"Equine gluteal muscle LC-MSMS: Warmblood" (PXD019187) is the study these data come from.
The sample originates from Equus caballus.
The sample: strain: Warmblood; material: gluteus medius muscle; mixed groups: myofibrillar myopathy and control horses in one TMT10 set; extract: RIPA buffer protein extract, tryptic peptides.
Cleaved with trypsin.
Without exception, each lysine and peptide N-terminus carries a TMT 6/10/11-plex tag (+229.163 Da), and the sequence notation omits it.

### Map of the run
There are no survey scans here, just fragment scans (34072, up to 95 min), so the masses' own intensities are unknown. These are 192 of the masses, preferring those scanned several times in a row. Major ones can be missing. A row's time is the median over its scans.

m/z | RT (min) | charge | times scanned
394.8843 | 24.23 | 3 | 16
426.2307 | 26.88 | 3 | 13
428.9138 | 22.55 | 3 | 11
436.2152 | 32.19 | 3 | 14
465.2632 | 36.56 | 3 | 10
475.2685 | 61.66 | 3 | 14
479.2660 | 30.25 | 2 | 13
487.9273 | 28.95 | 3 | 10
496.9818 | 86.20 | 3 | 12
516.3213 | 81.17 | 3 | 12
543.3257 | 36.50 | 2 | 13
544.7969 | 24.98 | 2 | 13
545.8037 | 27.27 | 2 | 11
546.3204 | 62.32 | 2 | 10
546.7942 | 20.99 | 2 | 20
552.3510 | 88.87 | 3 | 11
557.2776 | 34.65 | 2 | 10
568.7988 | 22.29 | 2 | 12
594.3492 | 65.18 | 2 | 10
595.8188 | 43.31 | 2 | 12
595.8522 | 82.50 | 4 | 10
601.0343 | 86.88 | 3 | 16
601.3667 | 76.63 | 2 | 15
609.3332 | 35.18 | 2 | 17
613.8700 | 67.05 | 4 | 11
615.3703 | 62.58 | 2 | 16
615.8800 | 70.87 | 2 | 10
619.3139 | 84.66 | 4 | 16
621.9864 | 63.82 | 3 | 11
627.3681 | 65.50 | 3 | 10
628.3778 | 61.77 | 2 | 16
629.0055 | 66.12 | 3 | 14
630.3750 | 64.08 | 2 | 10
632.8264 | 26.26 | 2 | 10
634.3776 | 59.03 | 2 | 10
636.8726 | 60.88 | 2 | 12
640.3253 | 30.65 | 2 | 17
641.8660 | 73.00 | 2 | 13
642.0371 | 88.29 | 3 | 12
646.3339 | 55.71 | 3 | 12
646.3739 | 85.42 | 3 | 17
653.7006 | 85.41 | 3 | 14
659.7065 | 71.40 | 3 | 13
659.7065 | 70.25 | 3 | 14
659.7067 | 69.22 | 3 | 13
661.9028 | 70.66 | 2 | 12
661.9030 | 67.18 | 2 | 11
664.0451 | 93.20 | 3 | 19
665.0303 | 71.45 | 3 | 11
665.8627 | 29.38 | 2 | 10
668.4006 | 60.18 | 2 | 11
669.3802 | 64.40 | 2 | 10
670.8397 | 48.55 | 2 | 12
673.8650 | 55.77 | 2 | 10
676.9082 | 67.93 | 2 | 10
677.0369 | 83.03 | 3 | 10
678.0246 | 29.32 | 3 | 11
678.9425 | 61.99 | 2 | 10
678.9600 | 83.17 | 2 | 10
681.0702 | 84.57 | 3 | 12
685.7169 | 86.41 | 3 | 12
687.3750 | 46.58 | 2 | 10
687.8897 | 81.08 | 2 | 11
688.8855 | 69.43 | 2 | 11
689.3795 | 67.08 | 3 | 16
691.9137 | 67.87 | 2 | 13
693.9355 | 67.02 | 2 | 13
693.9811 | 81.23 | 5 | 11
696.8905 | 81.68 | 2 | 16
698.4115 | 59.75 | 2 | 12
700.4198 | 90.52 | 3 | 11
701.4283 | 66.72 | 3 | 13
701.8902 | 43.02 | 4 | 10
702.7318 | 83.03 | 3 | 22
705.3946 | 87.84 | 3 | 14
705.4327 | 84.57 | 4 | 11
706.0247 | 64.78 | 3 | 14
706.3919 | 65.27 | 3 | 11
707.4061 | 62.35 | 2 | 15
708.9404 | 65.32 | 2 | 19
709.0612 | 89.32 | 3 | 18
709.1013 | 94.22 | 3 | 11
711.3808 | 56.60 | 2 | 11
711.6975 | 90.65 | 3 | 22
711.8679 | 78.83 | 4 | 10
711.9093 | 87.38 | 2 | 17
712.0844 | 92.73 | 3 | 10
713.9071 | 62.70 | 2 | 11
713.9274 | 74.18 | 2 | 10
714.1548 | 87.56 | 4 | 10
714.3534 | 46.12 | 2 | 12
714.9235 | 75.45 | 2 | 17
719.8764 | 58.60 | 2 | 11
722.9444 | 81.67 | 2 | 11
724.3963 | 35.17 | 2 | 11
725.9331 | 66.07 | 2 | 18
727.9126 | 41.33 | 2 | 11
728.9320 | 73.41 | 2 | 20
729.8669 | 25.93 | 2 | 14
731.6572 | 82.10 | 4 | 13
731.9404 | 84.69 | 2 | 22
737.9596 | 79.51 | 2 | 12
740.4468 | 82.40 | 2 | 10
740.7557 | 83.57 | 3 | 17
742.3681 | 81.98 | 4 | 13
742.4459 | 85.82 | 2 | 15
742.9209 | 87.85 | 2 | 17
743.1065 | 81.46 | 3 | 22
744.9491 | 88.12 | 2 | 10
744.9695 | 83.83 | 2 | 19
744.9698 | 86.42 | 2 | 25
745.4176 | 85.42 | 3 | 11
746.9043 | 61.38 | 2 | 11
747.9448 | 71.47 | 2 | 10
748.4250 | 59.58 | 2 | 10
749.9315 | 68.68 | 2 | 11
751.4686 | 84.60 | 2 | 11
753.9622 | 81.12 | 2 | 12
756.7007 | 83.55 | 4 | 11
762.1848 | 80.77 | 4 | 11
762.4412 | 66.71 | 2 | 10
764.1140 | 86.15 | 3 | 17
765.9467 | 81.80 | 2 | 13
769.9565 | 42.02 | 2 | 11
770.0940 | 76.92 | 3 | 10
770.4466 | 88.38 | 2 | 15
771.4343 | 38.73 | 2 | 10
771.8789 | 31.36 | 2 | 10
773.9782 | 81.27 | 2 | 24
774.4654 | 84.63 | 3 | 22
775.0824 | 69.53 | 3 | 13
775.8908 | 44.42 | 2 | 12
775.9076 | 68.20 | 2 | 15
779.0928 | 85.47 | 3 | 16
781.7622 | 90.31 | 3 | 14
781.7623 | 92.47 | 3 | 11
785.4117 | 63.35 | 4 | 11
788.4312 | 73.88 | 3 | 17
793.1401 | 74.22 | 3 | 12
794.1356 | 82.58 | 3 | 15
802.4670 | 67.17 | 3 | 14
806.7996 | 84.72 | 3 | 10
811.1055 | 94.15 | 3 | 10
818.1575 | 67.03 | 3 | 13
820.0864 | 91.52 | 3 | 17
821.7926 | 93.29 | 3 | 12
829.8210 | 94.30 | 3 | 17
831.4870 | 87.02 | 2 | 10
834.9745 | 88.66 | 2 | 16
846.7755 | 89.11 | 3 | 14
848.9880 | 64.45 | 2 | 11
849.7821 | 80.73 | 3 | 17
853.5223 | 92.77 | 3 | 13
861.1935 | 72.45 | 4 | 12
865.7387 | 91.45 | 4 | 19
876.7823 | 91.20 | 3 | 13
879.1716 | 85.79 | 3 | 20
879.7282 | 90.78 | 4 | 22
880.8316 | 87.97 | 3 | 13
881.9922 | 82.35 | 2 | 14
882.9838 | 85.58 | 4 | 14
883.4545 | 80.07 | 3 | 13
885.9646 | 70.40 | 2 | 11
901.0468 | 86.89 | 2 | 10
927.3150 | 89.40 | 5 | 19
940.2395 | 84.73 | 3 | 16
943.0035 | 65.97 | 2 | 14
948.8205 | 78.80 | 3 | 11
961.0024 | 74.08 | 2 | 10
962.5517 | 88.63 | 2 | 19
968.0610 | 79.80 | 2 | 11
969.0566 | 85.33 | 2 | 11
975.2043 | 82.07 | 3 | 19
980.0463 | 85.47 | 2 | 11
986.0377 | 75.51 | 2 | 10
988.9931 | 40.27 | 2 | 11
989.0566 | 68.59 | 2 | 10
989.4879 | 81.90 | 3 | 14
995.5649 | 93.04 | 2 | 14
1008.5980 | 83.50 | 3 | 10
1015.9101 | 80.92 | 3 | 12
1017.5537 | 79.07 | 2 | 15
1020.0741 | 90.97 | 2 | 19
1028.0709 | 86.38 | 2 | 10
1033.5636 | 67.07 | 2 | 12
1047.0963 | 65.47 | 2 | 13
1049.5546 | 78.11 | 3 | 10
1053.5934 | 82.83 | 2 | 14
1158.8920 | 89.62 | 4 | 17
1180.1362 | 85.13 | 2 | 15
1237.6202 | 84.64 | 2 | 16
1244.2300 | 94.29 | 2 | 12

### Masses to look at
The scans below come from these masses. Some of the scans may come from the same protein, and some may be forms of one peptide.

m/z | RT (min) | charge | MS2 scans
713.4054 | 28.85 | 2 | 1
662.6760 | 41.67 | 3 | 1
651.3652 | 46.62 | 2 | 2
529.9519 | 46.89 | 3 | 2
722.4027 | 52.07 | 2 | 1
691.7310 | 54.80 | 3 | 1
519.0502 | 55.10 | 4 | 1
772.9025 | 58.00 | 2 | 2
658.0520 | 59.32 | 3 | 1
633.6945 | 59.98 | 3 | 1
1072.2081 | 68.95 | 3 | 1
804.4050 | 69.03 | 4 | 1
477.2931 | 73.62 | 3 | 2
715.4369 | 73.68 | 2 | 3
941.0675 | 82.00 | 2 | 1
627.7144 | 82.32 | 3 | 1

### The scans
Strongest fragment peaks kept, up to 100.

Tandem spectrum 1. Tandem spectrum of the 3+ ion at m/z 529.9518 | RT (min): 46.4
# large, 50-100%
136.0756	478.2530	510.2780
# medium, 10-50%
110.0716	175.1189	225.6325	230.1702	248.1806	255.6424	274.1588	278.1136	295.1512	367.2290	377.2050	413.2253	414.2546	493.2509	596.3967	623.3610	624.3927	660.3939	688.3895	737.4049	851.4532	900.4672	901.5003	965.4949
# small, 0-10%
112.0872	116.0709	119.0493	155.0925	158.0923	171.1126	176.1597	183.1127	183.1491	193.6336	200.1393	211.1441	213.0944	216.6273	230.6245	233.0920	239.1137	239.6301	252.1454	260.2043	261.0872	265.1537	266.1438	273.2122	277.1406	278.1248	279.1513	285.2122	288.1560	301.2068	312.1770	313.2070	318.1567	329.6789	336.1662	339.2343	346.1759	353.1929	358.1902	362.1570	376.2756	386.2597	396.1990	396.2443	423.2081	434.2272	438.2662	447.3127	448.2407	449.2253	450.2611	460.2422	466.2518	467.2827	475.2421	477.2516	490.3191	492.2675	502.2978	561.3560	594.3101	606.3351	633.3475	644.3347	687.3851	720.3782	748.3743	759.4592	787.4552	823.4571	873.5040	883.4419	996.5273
Annotation: y1 +R = 175.12; y2 +H = 312.18; y3 +T = 413.23; y4 +P = 510.28; y4(2+) = 255.64; y5 +L = 623.36; y6 +N = 737.40; y7 +Y = 900.47; y10(2+) +TPL = 606.34; b1 +M(+15.99) = 377.21; b2 +T = 478.25; b4 +PL = 688.39; b5 +Y = 851.45; b6 +N = 965.49; y1-NH3 = 158.09; y2-NH3 = 295.15; y3-NH3 = 396.20; y4-H2O = 492.27; y4-NH3 = 493.25; y6-NH3 = 720.38; y7-NH3 = 883.44; y8-NH3 = 996.53; b2-CH4SO = 414.25; b2-H2O = 460.24; b4-CH4SO = 624.39; b5-CH4SO = 787.46; b6-CH4SO = 901.50; a2 = 450.26; a4 = 660.39; a5 = 823.46; int. PL-CO = 183.15; int. PL = 211.14; int. TH = 239.11; int. YN = 278.11; int. PTH-H2O = 318.16; int. PTH = 336.17; immonium H = 110.07; immonium R-NH3 = 112.09; immonium Y = 136.08; intact tag = 230.17
Leading candidate: M(+15.99)TPLYNLPTHR (99%)
From: Ryanodine receptor 1 (RYR1, A0A3Q2ID92)

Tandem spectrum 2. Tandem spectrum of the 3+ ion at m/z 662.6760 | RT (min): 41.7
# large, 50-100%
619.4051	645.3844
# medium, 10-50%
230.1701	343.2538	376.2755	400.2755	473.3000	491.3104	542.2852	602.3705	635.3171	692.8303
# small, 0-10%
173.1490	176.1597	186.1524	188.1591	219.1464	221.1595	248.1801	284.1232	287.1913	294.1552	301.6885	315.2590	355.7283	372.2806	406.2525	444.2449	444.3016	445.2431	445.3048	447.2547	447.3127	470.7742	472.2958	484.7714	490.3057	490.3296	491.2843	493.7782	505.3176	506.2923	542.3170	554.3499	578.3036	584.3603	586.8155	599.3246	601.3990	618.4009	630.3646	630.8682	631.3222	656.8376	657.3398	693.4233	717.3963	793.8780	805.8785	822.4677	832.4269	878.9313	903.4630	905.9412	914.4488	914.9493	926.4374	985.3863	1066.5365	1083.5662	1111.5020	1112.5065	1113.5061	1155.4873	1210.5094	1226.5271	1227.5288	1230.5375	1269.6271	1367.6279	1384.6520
Annotation: y1 +K = 376.28; y2 +E = 505.32; y3 +P = 602.37; y3(2+) = 301.69; y4 +D = 717.40; y5 +D = 832.43; y6 +A = 903.46; y12(2+) = 793.88; b1 +G = 287.19; b2 +L = 400.28; b4 +PG = 554.35; b5(2+) +R = 355.73; b7(2+) +EE = 484.77; b8 +D = 1083.57; b8(2+) = 542.29; b10 +AD = 1269.63; b10(2+) = 635.32; b11 +D = 1384.65; b11(2+) = 692.83; b13(2+) +PE = 805.88; y3-H2O = 584.36; b5-NH3 = 693.42; b6-NH3 = 822.47; b8-NH3 = 1066.54; b11-NH3 = 1367.63; a2 = 372.28; intact tag = 230.17
Leading candidate: GLPGREEDADDPEK (99%)
From: Ryanodine receptor 1 (RYR1, A0A3Q2ID92)

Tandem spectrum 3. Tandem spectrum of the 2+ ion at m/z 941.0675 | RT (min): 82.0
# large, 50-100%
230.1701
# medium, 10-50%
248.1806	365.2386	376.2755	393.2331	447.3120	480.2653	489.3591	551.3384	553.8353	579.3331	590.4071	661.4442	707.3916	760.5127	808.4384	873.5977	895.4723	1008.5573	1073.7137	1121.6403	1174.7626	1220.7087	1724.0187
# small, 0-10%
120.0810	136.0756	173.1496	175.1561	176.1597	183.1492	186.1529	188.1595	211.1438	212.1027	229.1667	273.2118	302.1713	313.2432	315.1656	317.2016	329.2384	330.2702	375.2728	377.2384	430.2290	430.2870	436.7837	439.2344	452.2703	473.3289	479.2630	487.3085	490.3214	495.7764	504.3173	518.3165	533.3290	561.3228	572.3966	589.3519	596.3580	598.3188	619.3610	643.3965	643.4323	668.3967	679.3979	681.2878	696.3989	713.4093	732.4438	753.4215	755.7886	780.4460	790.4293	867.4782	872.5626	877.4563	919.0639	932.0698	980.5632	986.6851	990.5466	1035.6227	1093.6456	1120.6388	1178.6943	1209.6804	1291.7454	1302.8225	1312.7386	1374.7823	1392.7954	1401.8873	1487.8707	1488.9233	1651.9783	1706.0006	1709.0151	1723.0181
Annotation: y1 +K = 376.28; y2 +L = 489.36; y3 +T = 590.41; y4 +A = 661.44; y5 +V = 760.51; y6 +I = 873.60; y7 +L = 986.69; y8 +S = 1073.71; y9 +T = 1174.76; y10 +Q = 1302.82; y11 +V = 1401.89; y12 +S = 1488.92; b1 +Y = 393.23; b2 +S = 480.27; b3 +V = 579.33; b4 +Q = 707.39; b5 +T = 808.44; b6 +S = 895.47; b7 +L = 1008.56; b8 +I = 1121.64; b9 +V = 1220.71; b10 +A = 1291.75; b11 +T = 1392.80; y3-H2O = 572.40; y4-H2O = 643.43; y10-NH3(2+) = 643.40; b3-H2O = 561.32; b5-H2O = 790.43; b6-H2O = 877.46; b7-H2O = 990.55; b11-H2O = 1374.78; b12-H2O = 1487.87; a1 = 365.24; a2 = 452.27; a3 = 551.34; a4 = 679.40; a5 = 780.45; a6 = 867.48; a7 = 980.56; a8 = 1093.65; precursor-H2O(2+) = 932.07; int. TSL = 302.17; int. SVQ = 315.17; int. QTSL = 430.23; immonium Y = 136.08; intact tag = 230.17
Leading candidate: YSVQTSLIVATLK (99%)
From: Ryanodine receptor 1 (RYR1, A0A3Q2ID92)

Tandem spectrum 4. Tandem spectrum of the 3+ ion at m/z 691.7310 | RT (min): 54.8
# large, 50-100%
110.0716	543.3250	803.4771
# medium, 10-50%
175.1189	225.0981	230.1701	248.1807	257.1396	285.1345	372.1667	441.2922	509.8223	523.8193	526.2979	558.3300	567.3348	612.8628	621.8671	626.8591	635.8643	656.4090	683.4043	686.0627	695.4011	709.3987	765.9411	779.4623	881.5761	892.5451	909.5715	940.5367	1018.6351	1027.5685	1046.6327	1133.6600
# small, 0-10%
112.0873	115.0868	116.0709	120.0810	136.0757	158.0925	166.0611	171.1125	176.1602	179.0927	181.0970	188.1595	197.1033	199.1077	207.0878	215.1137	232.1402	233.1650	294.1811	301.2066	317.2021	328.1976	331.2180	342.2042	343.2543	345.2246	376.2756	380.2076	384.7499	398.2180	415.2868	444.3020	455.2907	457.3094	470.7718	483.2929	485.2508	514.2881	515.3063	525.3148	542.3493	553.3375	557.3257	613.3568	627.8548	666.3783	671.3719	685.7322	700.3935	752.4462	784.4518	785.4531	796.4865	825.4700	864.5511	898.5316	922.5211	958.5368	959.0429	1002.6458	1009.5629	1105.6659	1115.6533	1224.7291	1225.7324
Annotation: y1 +R = 175.12; y2 +G = 232.14; y3 +I = 345.22; y5 +PT = 543.33; y6 +I = 656.41; y7 +F = 803.48; y8 +H = 940.54; y8(2+) = 470.77; y9 +S = 1027.57; y9(2+) = 514.29; b1 +A = 301.21; b2 +R = 457.31; b4 +PE = 683.40; b4(2+) = 342.20; b5 +L = 796.49; b6 +L = 909.57; b6(2+) = 455.29; b7 +H = 1046.63; b7(2+) = 523.82; b8 +S = 1133.66; b8(2+) = 567.33; b9(2+) +H = 635.86; b10(2+) +F = 709.40; b11(2+) +I = 765.94; y1-NH3 = 158.09; y2-NH3 = 215.11; y3-NH3 = 328.20; y5-H2O = 525.31; y5-NH3 = 526.30; y8-H2O = 922.52; y9-H2O = 1009.56; b4-NH3 = 666.38; b5-NH3 = 779.46; b6-NH3 = 892.55; b7-NH3(2+) = 515.31; b8-H2O = 1115.65; b8-H2O(2+) = 558.33; b9-H2O(2+) = 626.86; b10-H2O(2+) = 700.39; a6 = 881.58; a7 = 1018.64; a8 = 1105.67; precursor-H2O(3+) = 685.73; precursor-NH3(3+) = 686.06; int. IG = 171.11; int. PT-H2O = 181.10; int. HS-CO = 197.10; int. PT = 199.11; int. HS-H2O = 207.09; int. HS = 225.10; int. HF-CO = 257.14; int. HF = 285.13; int. SHF = 372.17; int. HFI = 398.22; int. SHFI = 485.25; immonium H = 110.07; immonium R-NH3 = 112.09; immonium F = 120.08; intact tag = 230.17
Leading candidate: ARPELLHSHFIPTIGR (99%)
From: Ryanodine receptor 1 (RYR1, A0A3Q2ID92)

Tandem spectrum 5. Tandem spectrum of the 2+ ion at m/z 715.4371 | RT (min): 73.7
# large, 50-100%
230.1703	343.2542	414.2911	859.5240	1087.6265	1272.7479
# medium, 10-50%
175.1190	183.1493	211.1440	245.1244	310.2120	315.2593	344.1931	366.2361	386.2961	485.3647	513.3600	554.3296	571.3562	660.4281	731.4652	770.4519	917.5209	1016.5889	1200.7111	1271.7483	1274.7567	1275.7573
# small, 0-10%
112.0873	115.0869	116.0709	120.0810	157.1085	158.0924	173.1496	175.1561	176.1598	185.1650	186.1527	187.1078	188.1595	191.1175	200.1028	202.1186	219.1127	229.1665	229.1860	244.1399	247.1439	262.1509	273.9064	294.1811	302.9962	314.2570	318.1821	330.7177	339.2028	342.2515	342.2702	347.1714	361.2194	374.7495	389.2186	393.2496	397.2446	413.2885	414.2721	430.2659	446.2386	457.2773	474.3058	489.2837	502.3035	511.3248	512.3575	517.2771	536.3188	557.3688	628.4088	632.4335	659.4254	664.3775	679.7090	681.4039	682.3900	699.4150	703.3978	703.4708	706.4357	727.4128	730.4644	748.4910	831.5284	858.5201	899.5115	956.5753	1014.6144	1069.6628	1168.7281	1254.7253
Annotation: y1 +R = 175.12; y2 +S = 262.15; y3 +V = 361.22; y4 +I = 474.31; y5 +P = 571.36; y6 +Q = 699.42; y7 +A = 770.45; y8 +F = 917.52; y9 +V = 1016.59; y10 +A = 1087.63; b1 +L = 343.25; b2 +A = 414.29; b3 +V = 513.36; b4 +F = 660.43; b5 +A = 731.47; b6 +Q = 859.52; b7 +P = 956.58; b8 +I = 1069.66; b9 +V = 1168.73; y1-H2O = 157.11; y1-NH3 = 158.09; y2-H2O = 244.14; y2-NH3 = 245.12; y3-NH3 = 344.19; y4-NH3 = 457.28; y5-NH3 = 554.33; y6-H2O = 681.40; y6-NH3 = 682.39; y8-H2O = 899.51; a1 = 315.26; a2 = 386.30; a3 = 485.36; a4 = 632.43; a5 = 703.47; a6 = 831.53; precursor-H2O(2+) = 706.44; int. PI-CO = 183.15; int. VS = 187.11; int. FA-CO = 191.12; int. AQ = 200.10; int. PI = 211.14; int. FA = 219.11; int. VF = 247.14; int. PIV = 310.21; int. AVF = 318.18; int. QPI = 339.20; int. FAQ = 347.17; int. AVFA = 389.22; int. PIVS = 397.24; int. VFAQ = 446.24; immonium R-NH3 = 112.09; immonium F = 120.08; intact tag = 230.17
Leading candidate: LAVFAQPIVSR (99%)
From: Ryanodine receptor 1 (RYR1, A0A3Q2ID92)

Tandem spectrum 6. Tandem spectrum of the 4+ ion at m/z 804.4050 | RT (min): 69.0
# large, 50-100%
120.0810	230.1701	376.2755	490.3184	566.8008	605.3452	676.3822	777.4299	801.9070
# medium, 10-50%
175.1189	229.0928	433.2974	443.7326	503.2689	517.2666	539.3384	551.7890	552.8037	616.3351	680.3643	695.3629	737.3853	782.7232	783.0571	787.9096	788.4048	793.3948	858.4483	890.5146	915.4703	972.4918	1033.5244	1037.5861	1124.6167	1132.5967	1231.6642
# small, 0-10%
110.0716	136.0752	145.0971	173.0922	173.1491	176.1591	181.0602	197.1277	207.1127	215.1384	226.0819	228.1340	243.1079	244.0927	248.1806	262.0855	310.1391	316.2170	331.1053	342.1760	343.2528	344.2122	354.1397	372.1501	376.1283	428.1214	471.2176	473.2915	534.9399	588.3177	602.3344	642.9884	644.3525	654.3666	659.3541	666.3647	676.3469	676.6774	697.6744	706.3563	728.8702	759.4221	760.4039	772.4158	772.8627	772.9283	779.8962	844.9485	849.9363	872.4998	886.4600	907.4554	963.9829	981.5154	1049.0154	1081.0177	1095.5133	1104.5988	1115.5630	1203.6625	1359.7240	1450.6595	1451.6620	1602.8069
Annotation: y1 +K = 376.28; y2 +N = 490.32; y3 +D = 605.35; y4 +A = 676.38; y5 +T = 777.43; y6 +L = 890.51; y7 +F = 1037.59; y8 +S = 1124.62; b3 +REE = 644.35; b4 +Q = 772.42; b5 +N = 886.46; b5(2+) = 443.73; b6 +F = 1033.52; b6(2+) = 517.27; b7 +V = 1132.60; b7(2+) = 566.80; b8 +V = 1231.66; b8(2+) = 616.34; b9 +Q = 1359.72; b9(2+) = 680.36; b10(2+) +N = 737.39; b11 +E = 1602.81; b11(2+) = 801.91; b12(2+) +I = 858.45; b13(2+) +N = 915.47; b14(2+) +N = 972.49; y2-NH3 = 473.29; y3-NH3 = 588.32; y4-NH3 = 659.35; y5-H2O = 759.42; y5-NH3 = 760.40; y6-H2O = 872.50; b7-NH3 = 1115.56; b10-NH3(2+) = 728.87; b11-NH3(2+) = 793.39; b12-NH3(2+) = 849.94; b14-NH3(2+) = 963.98; b16-NH3(2+) = 1081.02; a7 = 1104.60; a8 = 1203.66; int. TA-CO = 145.10; int. TA = 173.09; int. LT-H2O = 197.13; int. LT = 215.14; int. NE-H2O = 226.08; int. VQ = 228.13; int. NN = 229.09; int. QN = 243.11; int. NE = 244.09; int. NM(+15.99) = 262.09; int. VQN = 342.18; int. EQN-H2O = 354.14; int. EQN = 372.15; int. NNM(+15.99) = 376.13; int. VQNE = 471.22; immonium F = 120.08; intact tag = 230.17
Leading candidate: REEQNFVVQNEINNM(+15.99)SFLTADNK (99%)
From: Ryanodine receptor 1 (RYR1, A0A3Q2ID92)

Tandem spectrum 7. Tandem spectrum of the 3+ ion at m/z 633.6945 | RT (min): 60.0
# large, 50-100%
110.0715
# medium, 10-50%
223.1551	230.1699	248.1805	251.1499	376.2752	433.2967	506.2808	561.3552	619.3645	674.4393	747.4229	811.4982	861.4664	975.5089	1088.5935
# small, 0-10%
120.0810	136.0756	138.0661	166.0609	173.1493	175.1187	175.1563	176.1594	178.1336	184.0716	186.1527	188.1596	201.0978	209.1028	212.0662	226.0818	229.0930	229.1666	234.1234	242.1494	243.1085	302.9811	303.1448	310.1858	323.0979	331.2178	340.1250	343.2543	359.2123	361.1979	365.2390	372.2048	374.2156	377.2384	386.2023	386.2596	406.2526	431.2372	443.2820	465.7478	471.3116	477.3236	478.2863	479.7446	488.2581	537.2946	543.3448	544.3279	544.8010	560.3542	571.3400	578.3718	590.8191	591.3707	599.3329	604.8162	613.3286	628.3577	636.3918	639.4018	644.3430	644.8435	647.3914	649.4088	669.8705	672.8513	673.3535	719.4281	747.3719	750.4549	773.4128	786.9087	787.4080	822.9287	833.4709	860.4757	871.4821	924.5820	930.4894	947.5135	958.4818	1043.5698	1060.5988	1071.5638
Annotation: y1 +K = 376.28; y2 +G = 433.30; y3 +Q = 561.36; y4 +L = 674.44; y5 +H = 811.50; y5(2+) = 406.25; y6 +L = 924.58; b1 +E = 359.21; b2 +F = 506.28; b3 +L = 619.36; b4 +Q = 747.42; b5 +N = 861.47; b6 +N = 975.51; b7 +L = 1088.59; b8(2+) +H = 613.33; b9(2+) +L = 669.87; y3-H2O = 543.34; y3-NH3 = 544.33; b6-NH3 = 958.48; b7-NH3 = 1071.56; b8-NH3(2+) = 604.82; a1 = 331.22; a2 = 478.29; a3 = 591.37; a4 = 719.43; a5 = 833.47; a6 = 947.51; a7 = 1060.60; int. NN-CO = 201.10; int. LH-CO = 223.16; int. NN = 229.09; int. LQ = 242.15; int. QN = 243.11; int. LH = 251.15; immonium H = 110.07; immonium F = 120.08; intact tag = 230.17
Leading candidate: EFLQNNLHLQGK (99%)
From: Ryanodine receptor 1 (RYR1, A0A3Q2ID92)

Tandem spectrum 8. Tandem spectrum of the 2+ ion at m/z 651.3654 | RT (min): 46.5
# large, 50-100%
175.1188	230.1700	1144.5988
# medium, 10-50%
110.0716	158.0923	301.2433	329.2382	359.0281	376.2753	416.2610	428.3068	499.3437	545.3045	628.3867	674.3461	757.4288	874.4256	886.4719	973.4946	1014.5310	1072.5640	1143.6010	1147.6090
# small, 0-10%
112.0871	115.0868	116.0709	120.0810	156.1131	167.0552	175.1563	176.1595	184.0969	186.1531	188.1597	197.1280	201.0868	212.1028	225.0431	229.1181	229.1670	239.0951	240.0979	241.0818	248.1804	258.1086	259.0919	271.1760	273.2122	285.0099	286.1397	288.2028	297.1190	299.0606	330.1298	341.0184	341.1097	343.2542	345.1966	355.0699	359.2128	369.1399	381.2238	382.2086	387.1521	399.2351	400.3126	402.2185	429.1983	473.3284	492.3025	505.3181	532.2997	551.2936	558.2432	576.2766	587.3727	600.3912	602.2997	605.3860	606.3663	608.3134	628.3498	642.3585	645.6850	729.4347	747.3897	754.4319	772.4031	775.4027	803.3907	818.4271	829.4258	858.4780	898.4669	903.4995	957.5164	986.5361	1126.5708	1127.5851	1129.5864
Annotation: y1 +R = 175.12; y2 +L = 288.20; y3 +Q = 416.26; y4 +E = 545.30; y5 +E = 674.35; y6 +E = 803.39; y7 +A = 874.43; y8 +V = 973.49; b1 +V = 329.24; b2 +V = 428.31; b3 +A = 499.34; b4 +E = 628.39; b5 +E = 757.43; b6 +E = 886.47; b7 +Q = 1014.53; y1-NH3 = 158.09; y2-NH3 = 271.18; y3-NH3 = 399.24; a1 = 301.24; a2 = 400.31; a4 = 600.39; a5 = 729.43; a6 = 858.48; a7 = 986.54; precursor-H2O(2+) = 642.36; int. AE = 201.09; int. EQ-H2O = 240.10; int. EE-H2O = 241.08; int. EQ = 258.11; int. EE = 259.09; int. AEE = 330.13; int. EEQ-H2O = 369.14; int. EEQ = 387.15; int. VAEE = 429.20; immonium R-NH3 = 112.09; intact tag = 230.17
Leading candidate: VVAEEEQLR (99%)
From: Ryanodine receptor 1 (RYR1, A0A3Q2ID92)

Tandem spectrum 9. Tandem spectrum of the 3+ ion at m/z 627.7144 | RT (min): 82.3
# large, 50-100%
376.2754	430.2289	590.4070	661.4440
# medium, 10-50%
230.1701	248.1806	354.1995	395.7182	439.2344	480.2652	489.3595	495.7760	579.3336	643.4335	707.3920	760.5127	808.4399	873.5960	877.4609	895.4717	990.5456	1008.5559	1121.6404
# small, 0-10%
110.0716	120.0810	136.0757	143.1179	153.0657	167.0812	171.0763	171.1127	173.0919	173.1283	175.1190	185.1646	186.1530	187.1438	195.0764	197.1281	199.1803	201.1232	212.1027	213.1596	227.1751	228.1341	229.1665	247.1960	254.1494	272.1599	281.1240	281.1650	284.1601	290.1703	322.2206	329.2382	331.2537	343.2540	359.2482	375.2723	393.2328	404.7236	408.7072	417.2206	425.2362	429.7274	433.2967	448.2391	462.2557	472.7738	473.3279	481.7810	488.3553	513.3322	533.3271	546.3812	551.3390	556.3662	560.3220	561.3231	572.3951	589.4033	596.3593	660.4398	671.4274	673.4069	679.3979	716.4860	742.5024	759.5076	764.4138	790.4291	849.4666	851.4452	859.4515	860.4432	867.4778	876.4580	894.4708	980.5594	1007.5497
Same neutral mass as scan 3, in a different charge state and at about the same time. The peaks in common include scan 3's b7, b8, y1, y2, y3, y4, y5 and y6.
Annotation: y1 +K = 376.28; y2 +L = 489.36; y3 +T = 590.41; y4 +A = 661.44; y5 +V = 760.51; y6 +I = 873.60; b1 +Y = 393.23; b2 +S = 480.27; b3 +V = 579.33; b4 +Q = 707.39; b5 +T = 808.44; b6 +S = 895.47; b7 +L = 1008.56; b8 +I = 1121.64; y1-NH3 = 359.25; y3-H2O = 572.40; y4-H2O = 643.43; y4-H2O(2+) = 322.22; y5-H2O = 742.50; b2-H2O = 462.26; b3-H2O = 561.32; b5-H2O = 790.43; b6-H2O = 877.46; b7-H2O = 990.55; a3 = 551.34; a4 = 679.40; a6 = 867.48; a7 = 980.56; int. VA-CO = 143.12; int. VA = 171.11; int. AT = 173.09; int. SL-CO = 173.13; int. IV-CO = 185.16; int. LI-CO = 199.18; int. SL = 201.12; int. IV = 213.16; int. LI = 227.18; int. VQ = 228.13; int. VAT-H2O = 254.15; int. VAT = 272.16; int. QTSL = 430.23; immonium Y = 136.08; intact tag = 230.17
Leading candidate: YSVQTSLIVATLK (99%)
From: Ryanodine receptor 1 (RYR1, A0A3Q2ID92)

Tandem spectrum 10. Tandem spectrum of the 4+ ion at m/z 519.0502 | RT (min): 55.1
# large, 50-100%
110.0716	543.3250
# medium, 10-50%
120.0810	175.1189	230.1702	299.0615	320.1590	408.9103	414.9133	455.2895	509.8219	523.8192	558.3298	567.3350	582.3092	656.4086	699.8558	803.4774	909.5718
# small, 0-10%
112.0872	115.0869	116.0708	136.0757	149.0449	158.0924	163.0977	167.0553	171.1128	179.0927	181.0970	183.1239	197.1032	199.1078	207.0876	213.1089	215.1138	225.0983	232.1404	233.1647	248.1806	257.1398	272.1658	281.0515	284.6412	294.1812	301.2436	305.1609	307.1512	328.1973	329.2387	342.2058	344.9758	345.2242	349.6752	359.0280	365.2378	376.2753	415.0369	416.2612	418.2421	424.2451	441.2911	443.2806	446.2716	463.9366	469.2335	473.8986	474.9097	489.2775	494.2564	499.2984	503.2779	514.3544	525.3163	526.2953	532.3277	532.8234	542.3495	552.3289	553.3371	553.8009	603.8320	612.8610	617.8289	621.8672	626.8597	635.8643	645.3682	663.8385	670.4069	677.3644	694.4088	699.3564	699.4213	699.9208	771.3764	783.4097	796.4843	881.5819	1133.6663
The same neutral mass as scan 4, in a different charge state and at about the same time. Recurring here: scan 4's b8(2+), b9(2+), y1, y2, y3, y5, y6 and y7.
Annotation: y1 +R = 175.12; y2 +G = 232.14; y3 +I = 345.22; y4 +T = 446.27; y5 +P = 543.33; y5(2+) = 272.17; y6 +I = 656.41; y7 +F = 803.48; b4(2+) = 342.21; b5 +L = 796.48; b6 +L = 909.57; b6(2+) = 455.29; b7(2+) +H = 523.82; b8 +S = 1133.67; b8(2+) = 567.34; b9(2+) +H = 635.86; b9(3+) = 424.25; y1-NH3 = 158.09; y2-NH3 = 215.11; y3-NH3 = 328.20; y5-H2O = 525.32; y5-NH3 = 526.30; b8-H2O(2+) = 558.33; b9-H2O(2+) = 626.86; a6 = 881.58; int. IG = 171.11; int. PT-H2O = 181.10; int. HS-CO = 197.10; int. PT = 199.11; int. HS-H2O = 207.09; int. HS = 225.10; int. PELLHS = 677.36; immonium H = 110.07; immonium R-NH3 = 112.09; immonium F = 120.08; intact tag = 230.17
Leading candidate: ARPELLHSHFIPTIGR (99%)
From: Ryanodine receptor 1 (RYR1, A0A3Q2ID92)

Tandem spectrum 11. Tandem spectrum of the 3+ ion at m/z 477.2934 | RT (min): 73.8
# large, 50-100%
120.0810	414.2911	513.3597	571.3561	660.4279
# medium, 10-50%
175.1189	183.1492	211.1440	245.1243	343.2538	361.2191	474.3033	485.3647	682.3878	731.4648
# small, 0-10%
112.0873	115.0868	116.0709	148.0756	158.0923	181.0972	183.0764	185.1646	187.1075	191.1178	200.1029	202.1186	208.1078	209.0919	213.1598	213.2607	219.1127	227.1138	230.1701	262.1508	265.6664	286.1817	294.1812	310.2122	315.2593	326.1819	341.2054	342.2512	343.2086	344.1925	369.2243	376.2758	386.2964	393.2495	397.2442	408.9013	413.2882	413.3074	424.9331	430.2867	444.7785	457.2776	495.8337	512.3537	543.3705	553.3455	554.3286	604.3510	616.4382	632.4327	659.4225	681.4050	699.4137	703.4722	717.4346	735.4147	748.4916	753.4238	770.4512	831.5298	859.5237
Same neutral mass as scan 5, at another charge and at about the same time. Shared peaks include that scan's b6, y1, y2, y3, y4, y5, y6 and y7.
Annotation: y1 +R = 175.12; y2 +S = 262.15; y3 +V = 361.22; y4 +I = 474.30; y5 +P = 571.36; y5(2+) = 286.18; y6 +Q = 699.41; y7 +A = 770.45; b1 +L = 343.25; b2 +A = 414.29; b3 +V = 513.36; b4 +F = 660.43; b5 +A = 731.46; b6 +Q = 859.52; y1-NH3 = 158.09; y2-NH3 = 245.12; y3-H2O = 343.21; y3-NH3 = 344.19; y4-NH3 = 457.28; y5-H2O = 553.35; y5-NH3 = 554.33; y6-H2O = 681.41; y6-NH3 = 682.39; y6-H2O(2+) = 341.21; y7-NH3 = 753.42; a1 = 315.26; a2 = 386.30; a3 = 485.36; a4 = 632.43; a5 = 703.47; a6 = 831.53; int. PI-CO = 183.15; int. IV-CO = 185.16; int. VS = 187.11; int. FA-CO = 191.12; int. AQ = 200.10; int. PI = 211.14; int. IV = 213.16; int. FA = 219.11; int. PIV = 310.21; int. PIVS = 397.24; immonium R-NH3 = 112.09; immonium F = 120.08; intact tag = 230.17
Leading candidate: LAVFAQPIVSR (99%)
From: Ryanodine receptor 1 (RYR1, A0A3Q2ID92)

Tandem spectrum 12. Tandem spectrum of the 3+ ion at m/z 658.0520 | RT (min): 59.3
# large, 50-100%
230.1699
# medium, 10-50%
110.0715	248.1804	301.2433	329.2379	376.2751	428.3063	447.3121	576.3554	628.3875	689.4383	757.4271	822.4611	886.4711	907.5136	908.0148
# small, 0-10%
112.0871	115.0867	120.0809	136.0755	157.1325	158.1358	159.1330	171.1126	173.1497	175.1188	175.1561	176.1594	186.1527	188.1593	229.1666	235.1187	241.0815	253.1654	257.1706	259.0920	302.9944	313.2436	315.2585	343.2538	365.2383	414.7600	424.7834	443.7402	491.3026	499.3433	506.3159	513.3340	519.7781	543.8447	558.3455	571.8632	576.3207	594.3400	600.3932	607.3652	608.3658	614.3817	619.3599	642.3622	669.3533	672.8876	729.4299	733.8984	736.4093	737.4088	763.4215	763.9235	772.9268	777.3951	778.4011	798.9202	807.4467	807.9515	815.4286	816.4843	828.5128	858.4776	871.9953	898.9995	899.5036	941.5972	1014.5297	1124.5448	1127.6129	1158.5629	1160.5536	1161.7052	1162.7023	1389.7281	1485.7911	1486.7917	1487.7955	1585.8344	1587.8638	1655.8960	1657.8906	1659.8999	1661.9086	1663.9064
Against scan 8, the neutral mass is about 670.42 Da heavier. Shared peaks include scan 8's b1, b2, b3, b4, b5, b6 and b7.
Annotation: y1 +K = 376.28; y2 +A = 447.31; y3 +E = 576.36; y4 +L = 689.44; y7(2+) +QLR = 543.84; y8(2+) +E = 608.37; y9(2+) +E = 672.89; y10(2+) +E = 737.41; y11(2+) +A = 772.93; y12(2+) +V = 822.46; b1 +V = 329.24; b2 +V = 428.31; b3 +A = 499.34; b4 +E = 628.39; b5 +E = 757.43; b6 +E = 886.47; b7 +Q = 1014.53; b8 +L = 1127.61; b9(2+) +R = 642.36; b11(2+) +LE = 763.42; y3-H2O = 558.35; y5-NH3 = 828.51; y5-NH3(2+) = 414.76; y6-NH3 = 941.60; y11-H2O(2+) = 763.92; a1 = 301.24; a4 = 600.39; a5 = 729.43; a6 = 858.48; immonium R-NH3 = 112.09; intact tag = 230.17
Leading candidate: VVAEEEQLRLEAK (99%)
From: Ryanodine receptor 1 (RYR1, A0A3Q2ID92)

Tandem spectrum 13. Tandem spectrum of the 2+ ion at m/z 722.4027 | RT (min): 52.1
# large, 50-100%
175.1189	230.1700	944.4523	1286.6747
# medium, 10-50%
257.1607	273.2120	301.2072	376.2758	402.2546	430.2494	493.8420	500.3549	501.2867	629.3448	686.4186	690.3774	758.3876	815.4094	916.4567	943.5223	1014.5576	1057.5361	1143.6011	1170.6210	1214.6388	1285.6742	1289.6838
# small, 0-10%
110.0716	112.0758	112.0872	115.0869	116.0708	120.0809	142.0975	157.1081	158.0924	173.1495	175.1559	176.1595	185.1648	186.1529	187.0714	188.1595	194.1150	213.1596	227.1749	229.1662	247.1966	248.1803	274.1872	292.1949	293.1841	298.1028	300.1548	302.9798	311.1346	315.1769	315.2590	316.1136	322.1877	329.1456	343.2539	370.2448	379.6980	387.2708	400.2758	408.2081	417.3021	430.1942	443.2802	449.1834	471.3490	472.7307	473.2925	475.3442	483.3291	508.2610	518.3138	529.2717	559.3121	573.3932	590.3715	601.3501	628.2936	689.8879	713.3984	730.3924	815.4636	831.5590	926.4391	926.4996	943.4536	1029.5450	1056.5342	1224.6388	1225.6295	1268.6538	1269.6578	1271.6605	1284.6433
Annotation: y1 +R = 175.12; y2 +V = 274.19; y3 +L = 387.27; y4 +L = 500.35; y6 +GE = 686.42; y7 +E = 815.46; y8 +Q = 943.52; y9 +A = 1014.56; y10 +E = 1143.60; b1 +A = 301.21; b2 +E = 430.25; b3 +A = 501.29; b4 +Q = 629.34; b5 +E = 758.39; b6 +G = 815.41; b7 +E = 944.45; b8 +L = 1057.54; b9 +L = 1170.62; y1-H2O = 157.11; y1-NH3 = 158.09; y2-NH3 = 257.16; y3-NH3 = 370.24; y4-NH3 = 483.33; y8-NH3 = 926.50; b7-H2O = 926.44; a1 = 273.21; a2 = 402.25; a3 = 473.29; a4 = 601.35; a5 = 730.39; a7 = 916.46; a8 = 1029.55; precursor-H2O(2+) = 713.40; int. LV-CO = 185.16; int. EG = 187.07; int. LV = 213.16; int. LL = 227.17; int. EGE-H2O = 298.10; int. GEL = 300.15; int. EAQ-H2O = 311.13; int. EGE = 316.11; int. EAQ = 329.15; immonium R-NH3 = 112.09; intact tag = 230.17
Leading candidate: AEAQEGELLVR (99%)
From: Ryanodine receptor 1 (RYR1, A0A3Q2ID92)

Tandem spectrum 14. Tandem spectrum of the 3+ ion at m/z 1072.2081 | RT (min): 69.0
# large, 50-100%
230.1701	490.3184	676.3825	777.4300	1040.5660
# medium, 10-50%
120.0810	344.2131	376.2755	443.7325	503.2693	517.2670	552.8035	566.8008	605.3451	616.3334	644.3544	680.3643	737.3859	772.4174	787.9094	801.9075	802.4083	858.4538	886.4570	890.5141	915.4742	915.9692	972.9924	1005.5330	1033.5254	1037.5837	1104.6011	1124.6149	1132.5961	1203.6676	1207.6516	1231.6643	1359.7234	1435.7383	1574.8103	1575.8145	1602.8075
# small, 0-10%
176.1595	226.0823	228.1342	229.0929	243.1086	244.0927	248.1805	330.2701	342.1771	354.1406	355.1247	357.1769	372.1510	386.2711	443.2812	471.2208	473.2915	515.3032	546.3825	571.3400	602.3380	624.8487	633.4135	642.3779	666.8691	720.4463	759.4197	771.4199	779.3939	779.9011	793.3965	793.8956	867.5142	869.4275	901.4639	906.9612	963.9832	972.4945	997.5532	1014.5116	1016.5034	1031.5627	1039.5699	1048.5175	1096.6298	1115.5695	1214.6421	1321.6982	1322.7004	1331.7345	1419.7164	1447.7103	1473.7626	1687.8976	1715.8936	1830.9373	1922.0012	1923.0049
The same neutral mass as scan 6, at another charge and at about the same time. The peaks in common include that scan's y1, y2, y3, y4, y5, y6, y7 and y8.
Annotation: y1 +K = 376.28; y2 +N = 490.32; y3 +D = 605.35; y4 +A = 676.38; y5 +T = 777.43; y6 +L = 890.51; y7 +F = 1037.58; y8 +S = 1124.61; b1 +R = 386.27; b3 +EE = 644.35; b4 +Q = 772.42; b5 +N = 886.46; b5(2+) = 443.73; b6 +F = 1033.53; b6(2+) = 517.27; b7 +V = 1132.60; b7(2+) = 566.80; b8 +V = 1231.66; b8(2+) = 616.33; b9 +Q = 1359.72; b9(2+) = 680.36; b10 +N = 1473.76; b10(2+) = 737.39; b11 +E = 1602.81; b11(2+) = 801.91; b12 +I = 1715.89; b12(2+) = 858.45; b13(2+) +N = 915.47; b14(2+) +N = 972.49; y2-NH3 = 473.29; y5-H2O = 759.42; y9-CH4SO = 1207.65; y10-CH4SO = 1321.70; y11-CH4SO = 1435.74; b5-NH3 = 869.43; b6-NH3 = 1016.50; b7-NH3 = 1115.57; b8-NH3 = 1214.64; b11-NH3(2+) = 793.40; b13-NH3(2+) = 906.96; b14-NH3(2+) = 963.98; a6 = 1005.53; a7 = 1104.60; a8 = 1203.67; a9 = 1331.73; a11 = 1574.81; a12 = 1687.90; int. NE-H2O = 226.08; int. VQ = 228.13; int. NN = 229.09; int. QN = 243.11; int. NE = 244.09; int. VQN = 342.18; int. EQN-H2O = 354.14; int. NEI = 357.18; int. EQN = 372.15; int. VQNE = 471.22; immonium F = 120.08; intact tag = 230.17; b11-NH3(2+)+i = 793.90; b11(2+)+i = 802.41; b13(2+)+i = 915.97; b14(2+)+i = 972.99; y10-CH4SO+i = 1322.70; a11+i = 1575.81
Leading candidate: REEQNFVVQNEINNM(+15.99)SFLTADNK (99%)
From: Ryanodine receptor 1 (RYR1, A0A3Q2ID92)
Probable co-eluting peptide: NVQAEEM(+15.99)VEFSSGLK/2 at m/z 1071.56, with b2 = 443.28; y3 = 546.38; b3 = 571.34; y4 = 633.41; b4 = 642.38; y5 = 720.45; b5 = 771.42; y6 = 867.51

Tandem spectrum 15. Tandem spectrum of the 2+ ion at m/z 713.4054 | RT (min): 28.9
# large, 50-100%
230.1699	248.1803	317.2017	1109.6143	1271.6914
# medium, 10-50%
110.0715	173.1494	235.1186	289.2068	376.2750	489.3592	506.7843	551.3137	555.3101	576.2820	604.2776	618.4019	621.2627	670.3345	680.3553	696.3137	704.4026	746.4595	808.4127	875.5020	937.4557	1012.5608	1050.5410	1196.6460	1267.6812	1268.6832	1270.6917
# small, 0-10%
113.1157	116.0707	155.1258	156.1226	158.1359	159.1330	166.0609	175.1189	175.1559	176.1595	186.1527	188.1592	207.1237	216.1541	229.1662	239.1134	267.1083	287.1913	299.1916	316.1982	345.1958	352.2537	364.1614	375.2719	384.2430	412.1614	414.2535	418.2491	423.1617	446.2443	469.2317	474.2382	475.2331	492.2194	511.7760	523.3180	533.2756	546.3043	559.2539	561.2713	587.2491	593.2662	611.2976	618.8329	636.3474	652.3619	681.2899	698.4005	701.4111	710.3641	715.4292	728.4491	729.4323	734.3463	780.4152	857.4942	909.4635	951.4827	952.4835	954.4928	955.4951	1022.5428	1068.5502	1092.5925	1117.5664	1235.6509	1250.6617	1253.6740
Annotation: y1 +K = 376.28; y2 +I = 489.36; y3 +E = 618.40; y4 +Q = 746.46; y5 +E = 875.50; y6 +H = 1012.56; y6(2+) = 506.78; y7 +P = 1109.61; y7(2+) = 555.31; b1 +S = 317.20; b2 +P = 414.25; b3 +H = 551.31; b4 +E = 680.36; b5 +Q = 808.41; b6 +E = 937.46; b6(2+) = 469.23; b7 +I = 1050.54; y4-H2O = 728.45; y4-NH3 = 729.43; y5-H2O = 857.49; y7-NH3 = 1092.59; y7-H2O(2+) = 546.30; a1 = 289.21; a3 = 523.32; a4 = 652.36; a5 = 780.42; a6 = 909.46; a7 = 1022.54; precursor-H2O(2+) = 704.40; int. PH-CO = 207.12; int. PH = 235.12; int. HE-CO = 239.11; int. HE = 267.11; int. PHE = 364.16; int. PHEQ = 492.22; int. PHEQE = 621.26; int. PHEQEI = 734.35; immonium H = 110.07; intact tag = 230.17
Leading candidate: SPHEQEIK (99%)
From: Ryanodine receptor 1 (RYR1, A0A3Q2ID92)

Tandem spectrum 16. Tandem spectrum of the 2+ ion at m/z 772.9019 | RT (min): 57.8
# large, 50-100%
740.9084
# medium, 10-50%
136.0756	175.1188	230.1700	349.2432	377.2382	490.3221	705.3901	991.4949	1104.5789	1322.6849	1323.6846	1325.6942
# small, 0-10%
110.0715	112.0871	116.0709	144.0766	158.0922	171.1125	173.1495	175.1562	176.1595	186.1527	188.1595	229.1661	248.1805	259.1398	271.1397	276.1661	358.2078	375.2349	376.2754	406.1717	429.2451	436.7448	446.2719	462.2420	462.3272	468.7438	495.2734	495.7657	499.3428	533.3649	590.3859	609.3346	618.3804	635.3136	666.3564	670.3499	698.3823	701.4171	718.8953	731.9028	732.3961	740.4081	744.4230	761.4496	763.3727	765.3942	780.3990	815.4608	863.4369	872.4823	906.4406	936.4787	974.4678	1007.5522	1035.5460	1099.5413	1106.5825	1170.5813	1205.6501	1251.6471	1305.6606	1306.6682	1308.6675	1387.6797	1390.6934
Annotation: y1 +R = 175.12; y2 +T = 276.17; y3 +V = 375.23; y4 +A = 446.27; y5 +Y = 609.33; y6 +G = 666.36; y7 +N = 780.40; b1 +F = 377.24; b2 +L = 490.32; b3 +Q = 618.38; b6 +M(+15.99)NG = 936.48; b7 +Y = 1099.54; b8 +A = 1170.58; y1-NH3 = 158.09; y2-NH3 = 259.14; y3-NH3 = 358.21; y4-NH3 = 429.25; y7-NH3 = 763.37; y8-CH4SO = 863.44; y9-CH4SO = 991.49; y10-CH4SO = 1104.58; b4-CH4SO = 701.42; b5-CH4SO = 815.46; b6-CH4SO = 872.48; b7-CH4SO = 1035.55; b8-CH4SO = 1106.58; b9-CH4SO = 1205.65; b9-H2O = 1251.65; a1 = 349.24; a2 = 462.33; a3 = 590.39; precursor-CH4SO(2+) = 740.91; int. NGYA = 406.17; immonium R-NH3 = 112.09; immonium Y = 136.08; intact tag = 230.17
Leading candidate: FLQM(+15.99)NGYAVTR (99%)
From: Ryanodine receptor 1 (RYR1, A0A3Q2ID92)

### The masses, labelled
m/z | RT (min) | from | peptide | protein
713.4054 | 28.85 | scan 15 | SPHEQEIK | RYR1
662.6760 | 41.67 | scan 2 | GLPGREEDADDPEK | RYR1
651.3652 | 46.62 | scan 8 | VVAEEEQLR | RYR1
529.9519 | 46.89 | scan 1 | M(+15.99)TPLYNLPTHR | RYR1
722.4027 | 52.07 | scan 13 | AEAQEGELLVR | RYR1
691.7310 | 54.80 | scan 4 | ARPELLHSHFIPTIGR | RYR1
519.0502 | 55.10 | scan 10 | ARPELLHSHFIPTIGR | RYR1
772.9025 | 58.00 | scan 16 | FLQM(+15.99)NGYAVTR | RYR1
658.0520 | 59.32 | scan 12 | VVAEEEQLRLEAK | RYR1
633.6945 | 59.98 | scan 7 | EFLQNNLHLQGK | RYR1
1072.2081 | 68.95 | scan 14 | REEQNFVVQNEINNM(+15.99)SFLTADNK | RYR1
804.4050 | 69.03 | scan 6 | REEQNFVVQNEINNM(+15.99)SFLTADNK | RYR1
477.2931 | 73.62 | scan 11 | LAVFAQPIVSR | RYR1
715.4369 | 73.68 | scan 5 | LAVFAQPIVSR | RYR1
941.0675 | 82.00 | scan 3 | YSVQTSLIVATLK | RYR1
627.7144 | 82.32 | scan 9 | YSVQTSLIVATLK | RYR1

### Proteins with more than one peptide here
- Scans 1, 2, 3, 4, 5, 6, 7, 8, 9, 10, 11, 12, 13, 14, 15 and 16: 12 peptides of Ryanodine receptor 1 (RYR1, A0A3Q2ID92). These scans cover residues 2930-2940, 2990-2997, 3339-3365, 3373-3396, 3454-3476, 3504-3516, 3552-3563, 3579-3592 and 3639-3649 of its 5038 residues.